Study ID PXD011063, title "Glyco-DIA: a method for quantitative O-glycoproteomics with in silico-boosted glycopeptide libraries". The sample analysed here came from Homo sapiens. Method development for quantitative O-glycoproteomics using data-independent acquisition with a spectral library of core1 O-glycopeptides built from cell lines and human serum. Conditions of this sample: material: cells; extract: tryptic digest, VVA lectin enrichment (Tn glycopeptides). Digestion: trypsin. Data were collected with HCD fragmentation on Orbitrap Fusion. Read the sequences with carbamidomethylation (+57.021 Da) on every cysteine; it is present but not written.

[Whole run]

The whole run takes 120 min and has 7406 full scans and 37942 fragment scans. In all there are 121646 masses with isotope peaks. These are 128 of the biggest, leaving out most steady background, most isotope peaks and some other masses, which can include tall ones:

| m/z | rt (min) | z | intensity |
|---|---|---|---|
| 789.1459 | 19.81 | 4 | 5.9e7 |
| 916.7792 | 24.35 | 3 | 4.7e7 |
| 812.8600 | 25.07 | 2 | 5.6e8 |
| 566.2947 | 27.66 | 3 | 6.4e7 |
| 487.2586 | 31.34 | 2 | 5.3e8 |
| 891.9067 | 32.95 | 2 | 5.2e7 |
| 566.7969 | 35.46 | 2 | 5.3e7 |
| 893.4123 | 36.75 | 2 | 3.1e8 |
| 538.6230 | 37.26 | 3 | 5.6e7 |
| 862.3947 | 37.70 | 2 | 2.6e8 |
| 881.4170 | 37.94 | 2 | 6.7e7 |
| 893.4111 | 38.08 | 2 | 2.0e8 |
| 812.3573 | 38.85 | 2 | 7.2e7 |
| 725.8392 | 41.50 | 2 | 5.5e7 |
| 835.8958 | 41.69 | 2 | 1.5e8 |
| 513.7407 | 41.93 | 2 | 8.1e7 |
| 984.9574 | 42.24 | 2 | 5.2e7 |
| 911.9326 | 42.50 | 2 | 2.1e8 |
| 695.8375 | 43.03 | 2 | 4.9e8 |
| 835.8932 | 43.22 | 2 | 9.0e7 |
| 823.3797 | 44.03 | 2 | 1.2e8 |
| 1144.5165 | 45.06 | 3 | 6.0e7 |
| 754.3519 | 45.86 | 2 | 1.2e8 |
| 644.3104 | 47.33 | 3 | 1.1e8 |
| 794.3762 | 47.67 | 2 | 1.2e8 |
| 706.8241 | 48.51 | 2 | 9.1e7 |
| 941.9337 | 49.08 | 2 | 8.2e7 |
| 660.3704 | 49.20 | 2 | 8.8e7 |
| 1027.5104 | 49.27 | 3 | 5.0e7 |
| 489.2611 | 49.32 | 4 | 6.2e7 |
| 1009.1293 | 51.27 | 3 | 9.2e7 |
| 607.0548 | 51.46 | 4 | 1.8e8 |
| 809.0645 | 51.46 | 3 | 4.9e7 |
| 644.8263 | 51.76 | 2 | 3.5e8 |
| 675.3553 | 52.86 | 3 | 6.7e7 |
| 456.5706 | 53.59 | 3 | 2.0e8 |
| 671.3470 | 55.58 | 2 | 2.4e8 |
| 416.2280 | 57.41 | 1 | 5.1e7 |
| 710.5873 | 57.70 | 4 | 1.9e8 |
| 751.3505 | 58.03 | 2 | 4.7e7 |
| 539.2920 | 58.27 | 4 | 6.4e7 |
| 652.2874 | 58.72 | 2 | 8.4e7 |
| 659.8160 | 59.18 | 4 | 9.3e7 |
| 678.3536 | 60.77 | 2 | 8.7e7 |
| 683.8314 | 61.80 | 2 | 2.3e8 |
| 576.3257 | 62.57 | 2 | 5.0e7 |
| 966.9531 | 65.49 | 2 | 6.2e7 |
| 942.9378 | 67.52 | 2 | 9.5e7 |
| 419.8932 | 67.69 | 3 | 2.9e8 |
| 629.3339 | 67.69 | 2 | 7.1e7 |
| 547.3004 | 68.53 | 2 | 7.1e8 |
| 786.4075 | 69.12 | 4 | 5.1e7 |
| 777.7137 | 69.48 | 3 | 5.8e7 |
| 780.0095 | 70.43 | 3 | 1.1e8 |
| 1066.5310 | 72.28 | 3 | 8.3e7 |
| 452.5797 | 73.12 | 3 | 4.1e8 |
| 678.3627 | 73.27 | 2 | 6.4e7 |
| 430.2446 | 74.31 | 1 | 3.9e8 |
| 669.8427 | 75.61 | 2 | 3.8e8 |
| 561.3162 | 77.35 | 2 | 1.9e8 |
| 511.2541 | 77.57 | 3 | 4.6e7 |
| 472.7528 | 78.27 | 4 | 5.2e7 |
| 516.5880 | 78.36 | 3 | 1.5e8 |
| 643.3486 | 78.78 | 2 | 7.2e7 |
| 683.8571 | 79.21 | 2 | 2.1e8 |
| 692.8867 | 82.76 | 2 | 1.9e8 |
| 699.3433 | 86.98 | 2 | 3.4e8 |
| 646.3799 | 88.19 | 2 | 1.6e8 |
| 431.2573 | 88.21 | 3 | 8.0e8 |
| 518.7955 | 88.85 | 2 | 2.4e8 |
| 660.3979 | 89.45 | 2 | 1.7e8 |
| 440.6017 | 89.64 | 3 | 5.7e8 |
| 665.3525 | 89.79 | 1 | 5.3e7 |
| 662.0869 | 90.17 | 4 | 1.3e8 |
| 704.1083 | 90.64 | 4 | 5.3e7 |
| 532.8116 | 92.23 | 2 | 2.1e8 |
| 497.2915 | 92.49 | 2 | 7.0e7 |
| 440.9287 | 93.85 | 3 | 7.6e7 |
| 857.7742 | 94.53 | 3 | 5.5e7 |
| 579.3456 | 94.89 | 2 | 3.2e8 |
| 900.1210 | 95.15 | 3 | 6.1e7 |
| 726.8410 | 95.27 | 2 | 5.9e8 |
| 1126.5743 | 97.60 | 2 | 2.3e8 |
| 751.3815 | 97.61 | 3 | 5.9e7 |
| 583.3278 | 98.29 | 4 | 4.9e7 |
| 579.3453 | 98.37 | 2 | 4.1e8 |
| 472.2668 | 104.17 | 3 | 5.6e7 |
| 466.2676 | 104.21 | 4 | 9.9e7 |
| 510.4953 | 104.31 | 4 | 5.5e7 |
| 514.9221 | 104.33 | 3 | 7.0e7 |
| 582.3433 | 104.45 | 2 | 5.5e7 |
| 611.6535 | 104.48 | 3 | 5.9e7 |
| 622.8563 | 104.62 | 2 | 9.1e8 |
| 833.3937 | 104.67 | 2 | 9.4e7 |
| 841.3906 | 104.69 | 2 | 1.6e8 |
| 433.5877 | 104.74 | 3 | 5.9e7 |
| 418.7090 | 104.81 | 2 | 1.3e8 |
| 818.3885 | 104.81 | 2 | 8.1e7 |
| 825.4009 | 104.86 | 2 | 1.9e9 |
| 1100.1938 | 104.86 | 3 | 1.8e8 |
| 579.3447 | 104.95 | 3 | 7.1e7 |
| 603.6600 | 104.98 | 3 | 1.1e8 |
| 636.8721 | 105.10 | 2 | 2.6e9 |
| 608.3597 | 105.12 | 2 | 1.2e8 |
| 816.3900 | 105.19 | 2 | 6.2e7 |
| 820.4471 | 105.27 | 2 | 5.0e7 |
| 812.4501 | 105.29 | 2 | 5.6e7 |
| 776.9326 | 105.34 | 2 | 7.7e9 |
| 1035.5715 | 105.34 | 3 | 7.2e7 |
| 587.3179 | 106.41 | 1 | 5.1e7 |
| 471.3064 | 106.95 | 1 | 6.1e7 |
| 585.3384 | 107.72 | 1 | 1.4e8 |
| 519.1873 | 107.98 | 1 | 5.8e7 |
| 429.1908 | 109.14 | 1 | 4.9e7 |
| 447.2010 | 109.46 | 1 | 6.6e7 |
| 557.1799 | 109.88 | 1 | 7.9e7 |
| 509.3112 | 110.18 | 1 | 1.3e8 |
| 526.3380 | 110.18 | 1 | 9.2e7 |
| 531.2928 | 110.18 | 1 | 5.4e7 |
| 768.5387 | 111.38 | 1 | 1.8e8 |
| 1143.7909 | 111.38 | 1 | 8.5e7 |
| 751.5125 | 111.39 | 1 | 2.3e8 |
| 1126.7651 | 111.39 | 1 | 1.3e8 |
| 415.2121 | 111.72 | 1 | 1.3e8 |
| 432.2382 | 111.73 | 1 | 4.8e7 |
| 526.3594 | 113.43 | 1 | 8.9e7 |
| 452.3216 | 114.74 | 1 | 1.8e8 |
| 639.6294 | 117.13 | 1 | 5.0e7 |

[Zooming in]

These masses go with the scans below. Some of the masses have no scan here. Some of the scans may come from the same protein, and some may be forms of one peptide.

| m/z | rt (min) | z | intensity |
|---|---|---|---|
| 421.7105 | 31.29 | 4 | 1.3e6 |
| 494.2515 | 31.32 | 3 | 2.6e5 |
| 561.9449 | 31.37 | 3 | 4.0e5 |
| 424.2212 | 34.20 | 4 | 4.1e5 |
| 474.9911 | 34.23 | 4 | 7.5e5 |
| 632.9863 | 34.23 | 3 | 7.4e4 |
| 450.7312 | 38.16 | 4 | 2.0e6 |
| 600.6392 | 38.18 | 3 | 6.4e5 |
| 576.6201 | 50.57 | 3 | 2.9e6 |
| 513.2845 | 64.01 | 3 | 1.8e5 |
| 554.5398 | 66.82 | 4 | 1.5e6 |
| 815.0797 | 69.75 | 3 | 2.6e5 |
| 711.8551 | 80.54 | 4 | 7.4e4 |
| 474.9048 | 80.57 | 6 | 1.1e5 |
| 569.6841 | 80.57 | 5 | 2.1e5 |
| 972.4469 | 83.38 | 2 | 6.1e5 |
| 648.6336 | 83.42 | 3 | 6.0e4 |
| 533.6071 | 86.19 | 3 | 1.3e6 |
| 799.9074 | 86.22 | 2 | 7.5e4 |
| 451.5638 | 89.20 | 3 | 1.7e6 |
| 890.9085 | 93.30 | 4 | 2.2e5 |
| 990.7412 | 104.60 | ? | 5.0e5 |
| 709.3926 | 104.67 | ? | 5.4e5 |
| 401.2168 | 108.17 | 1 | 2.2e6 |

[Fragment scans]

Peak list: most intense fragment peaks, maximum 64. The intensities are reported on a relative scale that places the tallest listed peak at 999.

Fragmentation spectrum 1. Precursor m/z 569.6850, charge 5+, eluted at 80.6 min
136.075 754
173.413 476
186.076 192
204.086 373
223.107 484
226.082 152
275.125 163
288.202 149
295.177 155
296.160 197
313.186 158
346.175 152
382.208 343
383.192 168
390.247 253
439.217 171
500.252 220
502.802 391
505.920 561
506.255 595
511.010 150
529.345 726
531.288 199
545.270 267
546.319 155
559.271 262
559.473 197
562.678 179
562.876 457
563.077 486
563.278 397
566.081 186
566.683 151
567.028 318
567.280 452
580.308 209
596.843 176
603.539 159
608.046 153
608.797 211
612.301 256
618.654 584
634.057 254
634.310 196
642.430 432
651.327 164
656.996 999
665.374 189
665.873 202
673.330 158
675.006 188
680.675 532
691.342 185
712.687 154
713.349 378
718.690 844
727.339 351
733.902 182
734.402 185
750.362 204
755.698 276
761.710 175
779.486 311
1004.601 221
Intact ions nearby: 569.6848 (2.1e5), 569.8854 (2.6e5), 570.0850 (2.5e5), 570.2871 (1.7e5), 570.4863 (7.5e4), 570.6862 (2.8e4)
Likeliest peptide: QALSYQNADSYHHHTSPQHLLQIR 99%
From: Serine/threonine-protein kinase SIK3 (SIK3, Q9Y2K2)
Peak assignments:
imm(Y) 136.075
int HH 275.125
y2 288.202
b3-H2O 295.177
b3-NH3 296.160
b3 313.186
b4-H2O 382.208
b4-NH3 383.192
y6^2 390.247
y8^2 502.802
y4 529.345
b5-H2O 545.270
y9^2 546.319
b5 563.278
prec-H2O^5 566.081
y10^2 596.843
y15^3 618.654
y5 642.430
y16^3 656.996
y11^2 665.374
y11^2 13C 665.873
b6-H2O 673.330
y17^3 680.675
b6 691.342
y18^3 718.690
y12^2 733.902
y12^2 13C 734.402
y6 779.486
y8 1004.601

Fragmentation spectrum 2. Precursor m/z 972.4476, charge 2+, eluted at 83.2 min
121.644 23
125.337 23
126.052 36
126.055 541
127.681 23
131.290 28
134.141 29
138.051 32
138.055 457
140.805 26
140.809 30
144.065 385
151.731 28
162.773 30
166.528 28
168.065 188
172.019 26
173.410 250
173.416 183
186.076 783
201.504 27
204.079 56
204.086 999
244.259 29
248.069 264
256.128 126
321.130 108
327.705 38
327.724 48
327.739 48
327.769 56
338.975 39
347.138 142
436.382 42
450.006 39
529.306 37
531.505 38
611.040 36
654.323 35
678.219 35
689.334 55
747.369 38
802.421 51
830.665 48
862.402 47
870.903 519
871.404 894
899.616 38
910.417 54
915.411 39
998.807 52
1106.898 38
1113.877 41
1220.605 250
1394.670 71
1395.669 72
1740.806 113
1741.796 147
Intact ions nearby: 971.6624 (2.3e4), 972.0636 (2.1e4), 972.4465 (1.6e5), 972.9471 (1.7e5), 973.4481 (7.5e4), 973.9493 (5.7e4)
Likeliest peptide: SCVSSPYGTLCSGPLR, carrying O-linked sugar of composition HexNAc1 (+203.079 Da) at an undetermined site 90%
From: Adhesion G protein-coupled receptor B2 (ADGRB2, O60241)
Peak assignments:
oxonium HexNAc fragment 138.055
oxonium HexNAc fragment 144.065
oxonium HexNAc-2H2O 168.065
oxonium HexNAc-H2O 186.076
oxonium HexNAc 204.086
b2 248.069
b3 347.138
y5 529.306
y12^2 654.323
y6 689.334
y14^2 747.369
y7 802.421
Y0^2 870.903
Y0^2 13C 871.404
y11 1220.605
y13 1394.670
y13 13C 1395.669
Y0 1740.806
Y0 13C 1741.796

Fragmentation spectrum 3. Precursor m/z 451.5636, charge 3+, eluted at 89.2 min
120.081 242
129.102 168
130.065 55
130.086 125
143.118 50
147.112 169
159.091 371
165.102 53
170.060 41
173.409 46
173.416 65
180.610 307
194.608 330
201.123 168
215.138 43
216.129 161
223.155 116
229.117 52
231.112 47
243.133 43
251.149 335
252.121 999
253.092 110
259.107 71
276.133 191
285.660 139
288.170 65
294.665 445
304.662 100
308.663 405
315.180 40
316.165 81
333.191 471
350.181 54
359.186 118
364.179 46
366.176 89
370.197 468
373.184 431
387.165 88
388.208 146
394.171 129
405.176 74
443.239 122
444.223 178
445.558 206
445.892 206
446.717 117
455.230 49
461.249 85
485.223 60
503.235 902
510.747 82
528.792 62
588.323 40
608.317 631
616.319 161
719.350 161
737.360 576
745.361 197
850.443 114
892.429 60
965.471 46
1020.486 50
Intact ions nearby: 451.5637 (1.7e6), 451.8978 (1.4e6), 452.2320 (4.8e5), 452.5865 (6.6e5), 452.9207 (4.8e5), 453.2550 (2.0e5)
Likeliest peptide: HLHDLEFQWK 99%
From: Zinc finger protein 616 (ZNF616, Q08AN1)
Peak assignments:
imm(F) 120.081
y1-H2O 129.102
y1-NH3 130.086
y1 147.112
imm(W) 159.091
b3^2 194.608
int DL-CO 201.123
int LE-CO 215.138
a2 223.155
int DL 229.117
int LE 243.133
b2 251.149
b4^2 252.121
int HD 253.092
int FQ 276.133
y4^2 304.662
b5^2 308.663
y2-H2O 315.180
y2-NH3 316.165
y2 333.191
b6-H2O^2 364.179
int LHD 366.176
b3-H2O 370.197
b6^2 373.184
int EFQ-H2O 387.165
b3 388.208
int EFQ 405.176
y3-H2O 443.239
y3-NH3 444.223
prec-H2O^3 445.558
prec-H2O^3 13C 445.892
b7^2 446.717
y3 461.249
b4-H2O 485.223
b4 503.235
b8^2 510.747
a5 588.323
y4 608.317
b5 616.319
y5-H2O 719.350
y5 737.360
b6 745.361
y6 850.443
b7 892.429
y7 965.471
b8 1020.486

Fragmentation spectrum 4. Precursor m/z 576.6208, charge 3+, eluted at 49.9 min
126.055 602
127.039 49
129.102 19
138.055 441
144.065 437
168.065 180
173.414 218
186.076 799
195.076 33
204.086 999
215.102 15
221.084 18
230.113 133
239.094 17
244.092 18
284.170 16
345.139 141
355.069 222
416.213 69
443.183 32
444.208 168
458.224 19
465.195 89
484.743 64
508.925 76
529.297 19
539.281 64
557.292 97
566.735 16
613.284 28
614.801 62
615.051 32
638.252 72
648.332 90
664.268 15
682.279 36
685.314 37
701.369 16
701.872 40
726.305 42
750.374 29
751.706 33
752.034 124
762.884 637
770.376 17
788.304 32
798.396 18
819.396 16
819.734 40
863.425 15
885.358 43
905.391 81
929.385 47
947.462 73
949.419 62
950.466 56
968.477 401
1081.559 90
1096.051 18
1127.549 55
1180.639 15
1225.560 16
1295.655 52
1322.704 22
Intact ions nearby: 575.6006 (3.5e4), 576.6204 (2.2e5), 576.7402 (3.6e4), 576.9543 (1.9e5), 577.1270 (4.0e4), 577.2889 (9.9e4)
Likeliest peptide: TQDVLPTSQGVDHK with O-linked sugar of composition HexNAc1 (+203.079 Da); the site is not settled 90%
From: Roundabout homolog 1 (ROBO1, Q9Y6N7)
Peak assignments:
y1-H2O 129.102
oxonium HexNAc fragment 138.055
oxonium HexNAc fragment 144.065
oxonium HexNAc-2H2O 168.065
oxonium HexNAc-H2O 186.076
oxonium HexNAc 204.086
int DV 215.102
b2 230.113
int QD 244.092
y2 284.170
b3 345.139
a4 416.213
b4 444.208
y9^2 484.743
Y0^3 508.925
a5 529.297
b5-H2O 539.281
b5 557.292
y12^2 648.332
Y0^2 762.884
y7 770.376
y9-H2O 950.466
y9 968.477
y10 1081.559
y11 1180.639
y12 1295.655

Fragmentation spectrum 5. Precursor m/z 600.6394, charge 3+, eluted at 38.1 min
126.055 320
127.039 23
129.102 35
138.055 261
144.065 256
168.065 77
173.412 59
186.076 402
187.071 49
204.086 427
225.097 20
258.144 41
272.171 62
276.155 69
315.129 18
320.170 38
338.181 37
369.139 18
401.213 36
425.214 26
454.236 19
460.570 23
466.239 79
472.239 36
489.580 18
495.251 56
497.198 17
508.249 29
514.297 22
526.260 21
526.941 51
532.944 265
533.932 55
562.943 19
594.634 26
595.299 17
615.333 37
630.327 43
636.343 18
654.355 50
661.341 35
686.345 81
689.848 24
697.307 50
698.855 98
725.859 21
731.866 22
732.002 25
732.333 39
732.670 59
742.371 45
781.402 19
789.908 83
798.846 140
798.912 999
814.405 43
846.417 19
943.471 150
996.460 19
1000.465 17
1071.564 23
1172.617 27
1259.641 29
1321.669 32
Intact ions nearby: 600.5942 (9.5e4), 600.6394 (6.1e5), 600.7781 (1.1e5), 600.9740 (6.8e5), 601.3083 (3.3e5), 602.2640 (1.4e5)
Likeliest peptide: LSHSTKPSGSPLEEK with O-linked sugar of composition HexNAc1 (+203.079 Da) (unlocalised) 90%
From: Matrilin-2 (MATN2, O00339)
Peak assignments:
y1-H2O 129.102
oxonium HexNAc fragment 138.055
oxonium HexNAc fragment 144.065
oxonium HexNAc-2H2O 168.065
oxonium HexNAc-H2O 186.076
oxonium HexNAc 204.086
int SH 225.097
y2-H2O 258.144
y2 276.155
b3-H2O 320.170
b3 338.181
b4 425.214
int HSTK 454.236
y13^3 466.239
y9^2 472.239
y14^3 495.251
b5-H2O 508.249
b5 526.260
Y0^3 532.944
y5 615.333
y12^2 630.327
b6-H2O 636.343
b6 654.355
b13^2 661.341
y13-H2O^2 689.848
y13^2 698.855
b14^2 725.859
y14^2 742.371
Y0^2 798.912
y8 846.417
y9 943.471
y10 1071.564
y11 1172.617
y12 1259.641
b13 1321.669

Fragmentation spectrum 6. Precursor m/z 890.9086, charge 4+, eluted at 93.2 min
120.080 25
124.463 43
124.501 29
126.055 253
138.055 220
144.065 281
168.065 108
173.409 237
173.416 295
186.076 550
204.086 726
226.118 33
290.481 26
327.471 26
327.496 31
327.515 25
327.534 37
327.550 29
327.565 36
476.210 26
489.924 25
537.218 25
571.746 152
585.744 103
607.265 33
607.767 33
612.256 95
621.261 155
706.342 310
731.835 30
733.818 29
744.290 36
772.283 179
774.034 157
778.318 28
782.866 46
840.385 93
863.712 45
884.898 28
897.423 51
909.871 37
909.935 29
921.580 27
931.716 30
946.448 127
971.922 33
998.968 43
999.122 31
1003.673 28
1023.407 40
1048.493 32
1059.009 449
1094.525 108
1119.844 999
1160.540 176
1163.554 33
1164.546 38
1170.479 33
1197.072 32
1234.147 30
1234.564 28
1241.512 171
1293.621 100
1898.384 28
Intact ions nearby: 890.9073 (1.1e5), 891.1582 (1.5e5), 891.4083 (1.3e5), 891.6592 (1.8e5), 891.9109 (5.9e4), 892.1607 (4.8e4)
Likeliest peptide: none found

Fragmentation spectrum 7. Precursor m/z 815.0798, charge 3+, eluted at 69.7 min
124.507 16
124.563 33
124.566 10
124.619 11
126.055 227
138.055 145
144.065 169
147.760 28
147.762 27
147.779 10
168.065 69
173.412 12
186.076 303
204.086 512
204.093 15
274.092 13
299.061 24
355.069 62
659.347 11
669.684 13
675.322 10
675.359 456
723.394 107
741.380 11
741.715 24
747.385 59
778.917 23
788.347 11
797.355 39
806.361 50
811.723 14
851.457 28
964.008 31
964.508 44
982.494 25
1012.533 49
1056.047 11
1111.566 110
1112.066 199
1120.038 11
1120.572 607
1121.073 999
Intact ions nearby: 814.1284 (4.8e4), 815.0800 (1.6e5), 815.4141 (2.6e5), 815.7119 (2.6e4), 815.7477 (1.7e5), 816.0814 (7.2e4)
Likeliest peptide: no reliable match

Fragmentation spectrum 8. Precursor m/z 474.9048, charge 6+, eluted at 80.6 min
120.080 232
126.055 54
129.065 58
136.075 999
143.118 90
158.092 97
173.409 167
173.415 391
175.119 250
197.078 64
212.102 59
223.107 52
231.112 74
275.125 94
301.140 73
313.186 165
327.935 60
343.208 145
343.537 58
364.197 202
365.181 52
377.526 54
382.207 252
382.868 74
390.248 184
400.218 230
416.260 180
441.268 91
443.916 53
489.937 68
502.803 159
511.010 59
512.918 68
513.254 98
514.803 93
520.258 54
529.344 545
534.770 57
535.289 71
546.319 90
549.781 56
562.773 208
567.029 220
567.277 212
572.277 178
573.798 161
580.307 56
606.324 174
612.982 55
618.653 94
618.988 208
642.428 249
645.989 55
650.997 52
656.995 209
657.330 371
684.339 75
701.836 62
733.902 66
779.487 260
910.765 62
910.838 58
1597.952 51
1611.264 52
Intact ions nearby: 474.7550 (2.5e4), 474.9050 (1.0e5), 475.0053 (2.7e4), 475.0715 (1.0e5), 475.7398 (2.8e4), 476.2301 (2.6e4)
The same neutral mass as scan 1, at another charge and at about the same time. Shared peaks include that scan's y5, y6, y6^2, y8^2, y9^2, y12^2, y15^3 and y16^3.
Likeliest peptide: QALSYQNADSYHHHTSPQHLLQIR 99%
From: Serine/threonine-protein kinase SIK3 (SIK3, Q9Y2K2)
Peak assignments:
imm(Y) 136.075
y1-NH3 158.092
y1 175.119
int HH 275.125
b3 313.186
b4-H2O 382.207
y6^2 390.248
b4 400.218
y3 416.260
y11^3 443.916
y8^2 502.803
y4 529.344
y13^3 535.289
y9^2 546.319
y15^3 618.653
y5 642.428
y16^3 656.995
y16^3 13C 657.330
y12^2 733.902
y6 779.487

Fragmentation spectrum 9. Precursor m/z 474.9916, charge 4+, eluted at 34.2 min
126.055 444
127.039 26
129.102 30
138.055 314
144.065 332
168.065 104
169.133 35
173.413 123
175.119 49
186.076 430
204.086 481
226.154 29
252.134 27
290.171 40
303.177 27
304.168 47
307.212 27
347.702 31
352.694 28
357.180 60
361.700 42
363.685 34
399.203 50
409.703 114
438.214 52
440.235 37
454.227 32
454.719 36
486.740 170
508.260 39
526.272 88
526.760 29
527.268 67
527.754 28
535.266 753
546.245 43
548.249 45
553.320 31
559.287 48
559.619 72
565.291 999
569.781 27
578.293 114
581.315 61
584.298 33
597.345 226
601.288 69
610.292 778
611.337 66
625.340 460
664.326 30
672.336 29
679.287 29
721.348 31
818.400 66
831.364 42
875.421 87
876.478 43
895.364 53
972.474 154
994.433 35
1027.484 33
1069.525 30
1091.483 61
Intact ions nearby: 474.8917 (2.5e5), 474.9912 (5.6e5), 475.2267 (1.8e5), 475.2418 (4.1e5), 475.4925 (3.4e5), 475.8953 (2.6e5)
Likeliest peptide: GRGPGTVPPGPGHSHQR with O-linked sugar of composition HexNAc1 (+203.079 Da) (unlocalised) 90%
From: Adhesion G protein-coupled receptor B2 (ADGRB2, O60241)
Peak assignments:
oxonium HexNAc fragment 138.055
oxonium HexNAc fragment 144.065
oxonium HexNAc-2H2O 168.065
y1 175.119
oxonium HexNAc-H2O 186.076
oxonium HexNAc 204.086
int PPG 252.134
y2 303.177
b7-H2O^2 304.168
b8-H2O^2 352.694
y10^3 357.180
b8^2 361.700
y7^2 409.703
y8^2 438.214
y3 440.235
y9^2 486.740
b6-H2O 508.260
b6 526.272
y4 527.268
y10^2 535.266
Y0^3 565.291
b13^2 584.298
a7 597.345
b7 625.340
y5 664.326
y6 721.348
y7 818.400
y8 875.421
y9 972.474
y10 1069.525

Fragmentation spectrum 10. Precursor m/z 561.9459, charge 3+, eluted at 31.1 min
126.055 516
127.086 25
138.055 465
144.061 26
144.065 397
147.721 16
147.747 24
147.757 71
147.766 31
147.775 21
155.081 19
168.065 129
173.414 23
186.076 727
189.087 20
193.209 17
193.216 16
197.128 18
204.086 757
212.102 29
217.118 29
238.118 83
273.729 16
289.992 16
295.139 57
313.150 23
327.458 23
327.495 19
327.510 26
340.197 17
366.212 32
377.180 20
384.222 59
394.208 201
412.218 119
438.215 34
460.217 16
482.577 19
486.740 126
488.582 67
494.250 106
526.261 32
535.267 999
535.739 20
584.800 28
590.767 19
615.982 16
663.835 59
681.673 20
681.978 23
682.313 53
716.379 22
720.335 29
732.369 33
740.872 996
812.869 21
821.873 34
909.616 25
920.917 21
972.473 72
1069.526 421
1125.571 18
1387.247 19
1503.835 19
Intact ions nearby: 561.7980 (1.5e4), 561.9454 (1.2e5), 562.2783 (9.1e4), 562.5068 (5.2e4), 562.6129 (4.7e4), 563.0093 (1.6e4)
Likeliest peptide: GPGTVPPGPGHSHQR with O-linked sugar of composition HexNAc1 (+203.079 Da); the site is not settled 90%
From: Adhesion G protein-coupled receptor B2 (ADGRB2, O60241)
Peak assignments:
a2 127.086
oxonium HexNAc fragment 138.055
oxonium HexNAc fragment 144.065
b2 155.081
oxonium HexNAc-2H2O 168.065
oxonium HexNAc-H2O 186.076
int VP 197.128
oxonium HexNAc 204.086
b3 212.102
b4-H2O 295.139
b4 313.150
a5 384.222
b5-H2O 394.208
b5 412.218
y8^2 438.215
y9^2 486.740
Y0^3 494.250
y10-H2O^2 526.261
y10^2 535.267
y11^2 584.800
y13^2 663.835
Y0^2 740.872
y9 972.473
y10 1069.526

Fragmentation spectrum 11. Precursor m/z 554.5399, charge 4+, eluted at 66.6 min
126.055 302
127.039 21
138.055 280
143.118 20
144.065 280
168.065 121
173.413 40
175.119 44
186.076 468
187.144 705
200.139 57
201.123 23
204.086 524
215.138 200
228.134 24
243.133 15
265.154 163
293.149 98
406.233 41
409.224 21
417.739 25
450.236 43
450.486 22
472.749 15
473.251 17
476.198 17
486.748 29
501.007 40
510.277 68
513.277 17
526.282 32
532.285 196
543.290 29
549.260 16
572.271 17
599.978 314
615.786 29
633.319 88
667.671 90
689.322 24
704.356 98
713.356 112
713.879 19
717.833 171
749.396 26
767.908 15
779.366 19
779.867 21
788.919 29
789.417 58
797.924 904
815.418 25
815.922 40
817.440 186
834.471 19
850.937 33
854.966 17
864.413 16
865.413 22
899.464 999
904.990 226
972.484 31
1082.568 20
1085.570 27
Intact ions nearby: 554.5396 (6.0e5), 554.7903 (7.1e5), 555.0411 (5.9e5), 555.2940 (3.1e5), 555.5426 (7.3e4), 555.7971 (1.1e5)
Likeliest peptide: unknown

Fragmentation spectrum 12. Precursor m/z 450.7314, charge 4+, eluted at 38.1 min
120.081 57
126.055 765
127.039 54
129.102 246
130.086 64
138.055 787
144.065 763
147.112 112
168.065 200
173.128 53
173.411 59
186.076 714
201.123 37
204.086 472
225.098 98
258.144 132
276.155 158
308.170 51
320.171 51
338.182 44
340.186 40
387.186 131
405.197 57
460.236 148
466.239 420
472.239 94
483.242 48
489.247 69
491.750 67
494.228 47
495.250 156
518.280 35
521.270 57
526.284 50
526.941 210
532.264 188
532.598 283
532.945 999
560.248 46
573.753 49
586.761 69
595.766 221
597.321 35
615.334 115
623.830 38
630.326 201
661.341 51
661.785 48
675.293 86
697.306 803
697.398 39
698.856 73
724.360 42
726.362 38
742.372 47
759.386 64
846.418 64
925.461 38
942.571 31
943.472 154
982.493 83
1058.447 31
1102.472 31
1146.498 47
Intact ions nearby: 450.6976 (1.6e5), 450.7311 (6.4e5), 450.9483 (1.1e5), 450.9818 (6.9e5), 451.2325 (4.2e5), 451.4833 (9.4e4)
Likeliest peptide: LSHSTKPSGSPLEEK with O-linked sugar of composition HexNAc1 (+203.079 Da); the site is not settled 90%
From: Matrilin-2 (MATN2, O00339)
Peak assignments:
y1-H2O 129.102
y1-NH3 130.086
oxonium HexNAc fragment 138.055
oxonium HexNAc fragment 144.065
y1 147.112
oxonium HexNAc-2H2O 168.065
a2 173.128
oxonium HexNAc-H2O 186.076
b2 201.123
oxonium HexNAc 204.086
int SH 225.098
y2-H2O 258.144
y2 276.155
y5^2 308.170
b3-H2O 320.171
b3 338.182
int PLE 340.186
y3-H2O 387.186
y3 405.197
y13^3 466.239
y9^2 472.239
b10-NH3^2 483.242
b10^2 491.750
y14^3 495.250
y4 518.280
Y0^3 532.945
y5-H2O 597.321
y5 615.334
y12^2 630.326
b13^2 661.341
y13^2 698.856
y14^2 742.372
y7 759.386
y8 846.418
y9-H2O 925.461
y9 943.472
b10 982.493

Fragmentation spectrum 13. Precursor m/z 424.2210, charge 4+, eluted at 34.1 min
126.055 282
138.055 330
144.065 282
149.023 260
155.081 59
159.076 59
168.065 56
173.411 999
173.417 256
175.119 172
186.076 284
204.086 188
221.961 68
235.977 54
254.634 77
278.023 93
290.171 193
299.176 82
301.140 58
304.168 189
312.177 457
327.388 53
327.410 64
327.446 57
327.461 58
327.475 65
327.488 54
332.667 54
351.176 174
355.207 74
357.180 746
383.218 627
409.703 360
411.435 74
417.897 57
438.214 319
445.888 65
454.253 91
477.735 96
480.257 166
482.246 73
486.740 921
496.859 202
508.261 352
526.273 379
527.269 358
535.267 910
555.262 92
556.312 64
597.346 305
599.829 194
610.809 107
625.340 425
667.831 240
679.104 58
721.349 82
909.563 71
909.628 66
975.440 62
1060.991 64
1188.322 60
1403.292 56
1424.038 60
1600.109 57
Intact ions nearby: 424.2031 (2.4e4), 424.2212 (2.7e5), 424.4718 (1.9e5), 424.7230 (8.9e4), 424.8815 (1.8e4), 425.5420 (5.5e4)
Likeliest peptide: GRGPGTVPPGPGHSHQR 98%
From: Adhesion G protein-coupled receptor B2 (ADGRB2, O60241)
Peak assignments:
int GP 155.081
int GT 159.076
y1 175.119
b6-H2O^2 254.634
b7-H2O^2 304.168
y5^2 332.667
b4-NH3 351.176
y10^3 357.180
y7^2 409.703
y8^2 438.214
y9-H2O^2 477.735
y9^2 486.740
b6-H2O 508.261
b6 526.273
y4 527.269
y10^2 535.267
a7 597.346
b7 625.340
y6 721.349

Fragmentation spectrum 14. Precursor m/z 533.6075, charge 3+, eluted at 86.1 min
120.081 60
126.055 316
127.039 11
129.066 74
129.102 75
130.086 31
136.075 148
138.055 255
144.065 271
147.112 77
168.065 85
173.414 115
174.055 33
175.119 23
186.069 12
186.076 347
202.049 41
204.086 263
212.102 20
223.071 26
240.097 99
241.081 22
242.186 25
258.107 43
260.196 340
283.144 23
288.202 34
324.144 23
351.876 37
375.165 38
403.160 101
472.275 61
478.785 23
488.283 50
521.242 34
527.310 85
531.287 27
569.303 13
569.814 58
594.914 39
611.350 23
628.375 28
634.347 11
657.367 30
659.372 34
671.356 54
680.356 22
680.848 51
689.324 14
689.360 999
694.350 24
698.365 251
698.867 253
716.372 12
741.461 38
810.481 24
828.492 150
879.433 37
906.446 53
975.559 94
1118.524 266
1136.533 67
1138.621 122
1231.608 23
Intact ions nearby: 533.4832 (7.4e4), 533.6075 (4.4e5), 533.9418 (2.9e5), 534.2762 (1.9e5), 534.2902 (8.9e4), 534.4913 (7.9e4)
Likeliest peptide: EQYFS[+203.0794]LRPDLK 90%
From: Polypeptide N-acetylgalactosaminyltransferase 11 (GALNT11, Q8NCW6)
Peak assignments:
imm(F) 120.081
y1-H2O 129.102
y1-NH3 130.086
imm(Y) 136.075
oxonium HexNAc fragment 138.055
oxonium HexNAc fragment 144.065
y1 147.112
oxonium HexNAc-2H2O 168.065
oxonium HexNAc-H2O 186.076
oxonium HexNAc 204.086
b2-H2O 240.097
b2-NH3 241.081
y2-H2O 242.186
b2 258.107
y2 260.196
b3-H2O 403.160
y4 472.275
y8^2 488.283
y9^2 569.814
y5-NH3 611.350
y5 628.375
Y0^2 698.365
Y0^2 13C 698.867
y6 741.461
y7-H2O 810.481
y7 828.492
b7-H2O 906.446
y8 975.559
b9-H2O 1118.524
b9 1136.533
y9 1138.621
b10-H2O 1231.608

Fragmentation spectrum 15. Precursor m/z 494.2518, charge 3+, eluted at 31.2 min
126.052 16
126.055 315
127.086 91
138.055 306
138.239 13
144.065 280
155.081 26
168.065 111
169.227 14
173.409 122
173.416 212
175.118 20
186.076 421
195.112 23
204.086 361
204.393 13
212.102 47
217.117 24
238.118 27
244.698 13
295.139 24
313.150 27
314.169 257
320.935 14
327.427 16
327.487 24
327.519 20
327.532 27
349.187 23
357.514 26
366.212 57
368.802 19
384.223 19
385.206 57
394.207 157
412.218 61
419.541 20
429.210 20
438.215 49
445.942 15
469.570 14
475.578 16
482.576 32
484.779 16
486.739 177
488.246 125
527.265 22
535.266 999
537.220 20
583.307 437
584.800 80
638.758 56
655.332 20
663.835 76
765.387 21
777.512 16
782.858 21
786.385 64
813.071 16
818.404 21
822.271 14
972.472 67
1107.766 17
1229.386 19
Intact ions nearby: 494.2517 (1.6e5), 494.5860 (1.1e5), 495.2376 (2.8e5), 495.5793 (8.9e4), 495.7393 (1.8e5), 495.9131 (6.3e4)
Relative to scan 13, the neutral mass is about 213.12 Da lighter. Recurring here: that scan's y1, y4, y8^2, y9^2 and y10^2. Shifted by that mass: that scan's b6 to 313.150 (b4 here), b7 to 412.218 (b5 here).
Likeliest peptide: GPGTVPPGPGHSHQR 99%
From: Adhesion G protein-coupled receptor B2 (ADGRB2, O60241)
Peak assignments:
a2 127.086
b2 155.081
y1 175.118
b3 212.102
b4-H2O 295.139
b4 313.150
int PPGP 349.187
a5 384.223
b5-H2O 394.207
b5 412.218
y8-H2O^2 429.210
y8^2 438.215
y9^2 486.739
prec-H2O^3 488.246
y4 527.265
y10^2 535.266
y11^2 584.800
y13^2 663.835
y7 818.404
y9 972.472

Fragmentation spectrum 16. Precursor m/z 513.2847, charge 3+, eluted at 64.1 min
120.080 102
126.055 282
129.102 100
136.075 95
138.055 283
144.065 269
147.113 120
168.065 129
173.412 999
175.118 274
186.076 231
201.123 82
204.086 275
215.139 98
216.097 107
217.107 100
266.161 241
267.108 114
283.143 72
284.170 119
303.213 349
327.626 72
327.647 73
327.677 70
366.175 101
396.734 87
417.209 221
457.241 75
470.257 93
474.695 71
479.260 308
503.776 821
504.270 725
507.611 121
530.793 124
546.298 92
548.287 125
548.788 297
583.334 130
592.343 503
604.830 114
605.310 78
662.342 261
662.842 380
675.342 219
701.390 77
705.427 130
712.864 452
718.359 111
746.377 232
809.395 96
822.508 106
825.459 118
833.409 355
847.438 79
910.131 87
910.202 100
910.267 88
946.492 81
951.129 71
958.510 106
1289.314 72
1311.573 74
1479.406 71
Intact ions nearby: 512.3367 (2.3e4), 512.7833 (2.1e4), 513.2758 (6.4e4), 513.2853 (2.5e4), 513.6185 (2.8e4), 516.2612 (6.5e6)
Likeliest peptide: HEVLLISAEQDKR 99%
From: Vigilin (HDLBP, Q00341)
Peak assignments:
y1 175.118
b2 267.108
y2 303.213
b3 366.175
b7^2 396.734
y7^2 417.209
b4 479.260
prec-NH3^3 507.611
y4 546.298
b5 592.343
y5 675.342
b6 705.427
y6 746.377
y7 833.409
y8 946.492

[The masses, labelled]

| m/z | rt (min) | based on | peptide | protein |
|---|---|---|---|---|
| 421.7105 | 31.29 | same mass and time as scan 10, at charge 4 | GPGTVPPGPGHSHQR with O-linked sugar of composition HexNAc1 (+203.079 Da) (unlocalised) | ADGRB2 |
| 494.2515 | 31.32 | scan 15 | GPGTVPPGPGHSHQR | ADGRB2 |
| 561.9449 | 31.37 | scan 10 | GPGTVPPGPGHSHQR, carrying O-linked sugar of composition HexNAc1 (+203.079 Da) at an undetermined site | ADGRB2 |
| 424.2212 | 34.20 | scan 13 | GRGPGTVPPGPGHSHQR | ADGRB2 |
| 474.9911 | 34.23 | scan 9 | GRGPGTVPPGPGHSHQR plus O-linked sugar of composition HexNAc1 (+203.079 Da), site not determined | ADGRB2 |
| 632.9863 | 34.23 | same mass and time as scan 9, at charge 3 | GRGPGTVPPGPGHSHQR plus O-linked sugar of composition HexNAc1 (+203.079 Da), site not determined | ADGRB2 |
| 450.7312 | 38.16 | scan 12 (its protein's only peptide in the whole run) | LSHSTKPSGSPLEEK with O-linked sugar of composition HexNAc1 (+203.079 Da) (unlocalised) | MATN2 (rests on one peptide) |
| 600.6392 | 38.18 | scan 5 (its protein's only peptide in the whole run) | LSHSTKPSGSPLEEK, carrying O-linked sugar of composition HexNAc1 (+203.079 Da) at an undetermined site | MATN2 (rests on one peptide) |
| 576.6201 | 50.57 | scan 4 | TQDVLPTSQGVDHK with O-linked sugar of composition HexNAc1 (+203.079 Da) (unlocalised) | ROBO1 |
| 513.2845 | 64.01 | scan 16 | HEVLLISAEQDKR | HDLBP |
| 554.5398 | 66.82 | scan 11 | unassigned | - |
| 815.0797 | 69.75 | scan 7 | unassigned | - |
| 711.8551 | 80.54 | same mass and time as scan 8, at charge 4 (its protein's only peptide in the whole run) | QALSYQNADSYHHHTSPQHLLQIR | SIK3 (rests on one peptide) |
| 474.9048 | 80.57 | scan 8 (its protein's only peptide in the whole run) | QALSYQNADSYHHHTSPQHLLQIR | SIK3 (rests on one peptide) |
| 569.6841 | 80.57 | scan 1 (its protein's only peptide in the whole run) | QALSYQNADSYHHHTSPQHLLQIR | SIK3 (rests on one peptide) |
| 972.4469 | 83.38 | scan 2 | SCVSSPYGTLCSGPLR plus O-linked sugar of composition HexNAc1 (+203.079 Da), site not determined | ADGRB2 |
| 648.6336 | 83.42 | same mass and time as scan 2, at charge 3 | SCVSSPYGTLCSGPLR with O-linked sugar of composition HexNAc1 (+203.079 Da); the site is not settled | ADGRB2 |
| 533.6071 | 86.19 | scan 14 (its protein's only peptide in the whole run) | EQYFS[+203.0794]LRPDLK | GALNT11 (rests on one peptide) |
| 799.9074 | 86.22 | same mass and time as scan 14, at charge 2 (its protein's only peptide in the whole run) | EQYFS[+203.0794]LRPDLK | GALNT11 (rests on one peptide) |
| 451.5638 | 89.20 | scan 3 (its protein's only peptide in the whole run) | HLHDLEFQWK | ZNF616 (rests on one peptide) |
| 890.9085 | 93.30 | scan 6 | unassigned | - |
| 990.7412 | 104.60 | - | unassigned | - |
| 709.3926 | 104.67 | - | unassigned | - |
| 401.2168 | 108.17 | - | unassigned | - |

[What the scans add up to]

- Scans 2, 9, 10, 13 and 15: 3 peptides of Adhesion G protein-coupled receptor B2 (ADGRB2, O60241). These scans cover residues 335-350 and 786-802 of its 1585 residues.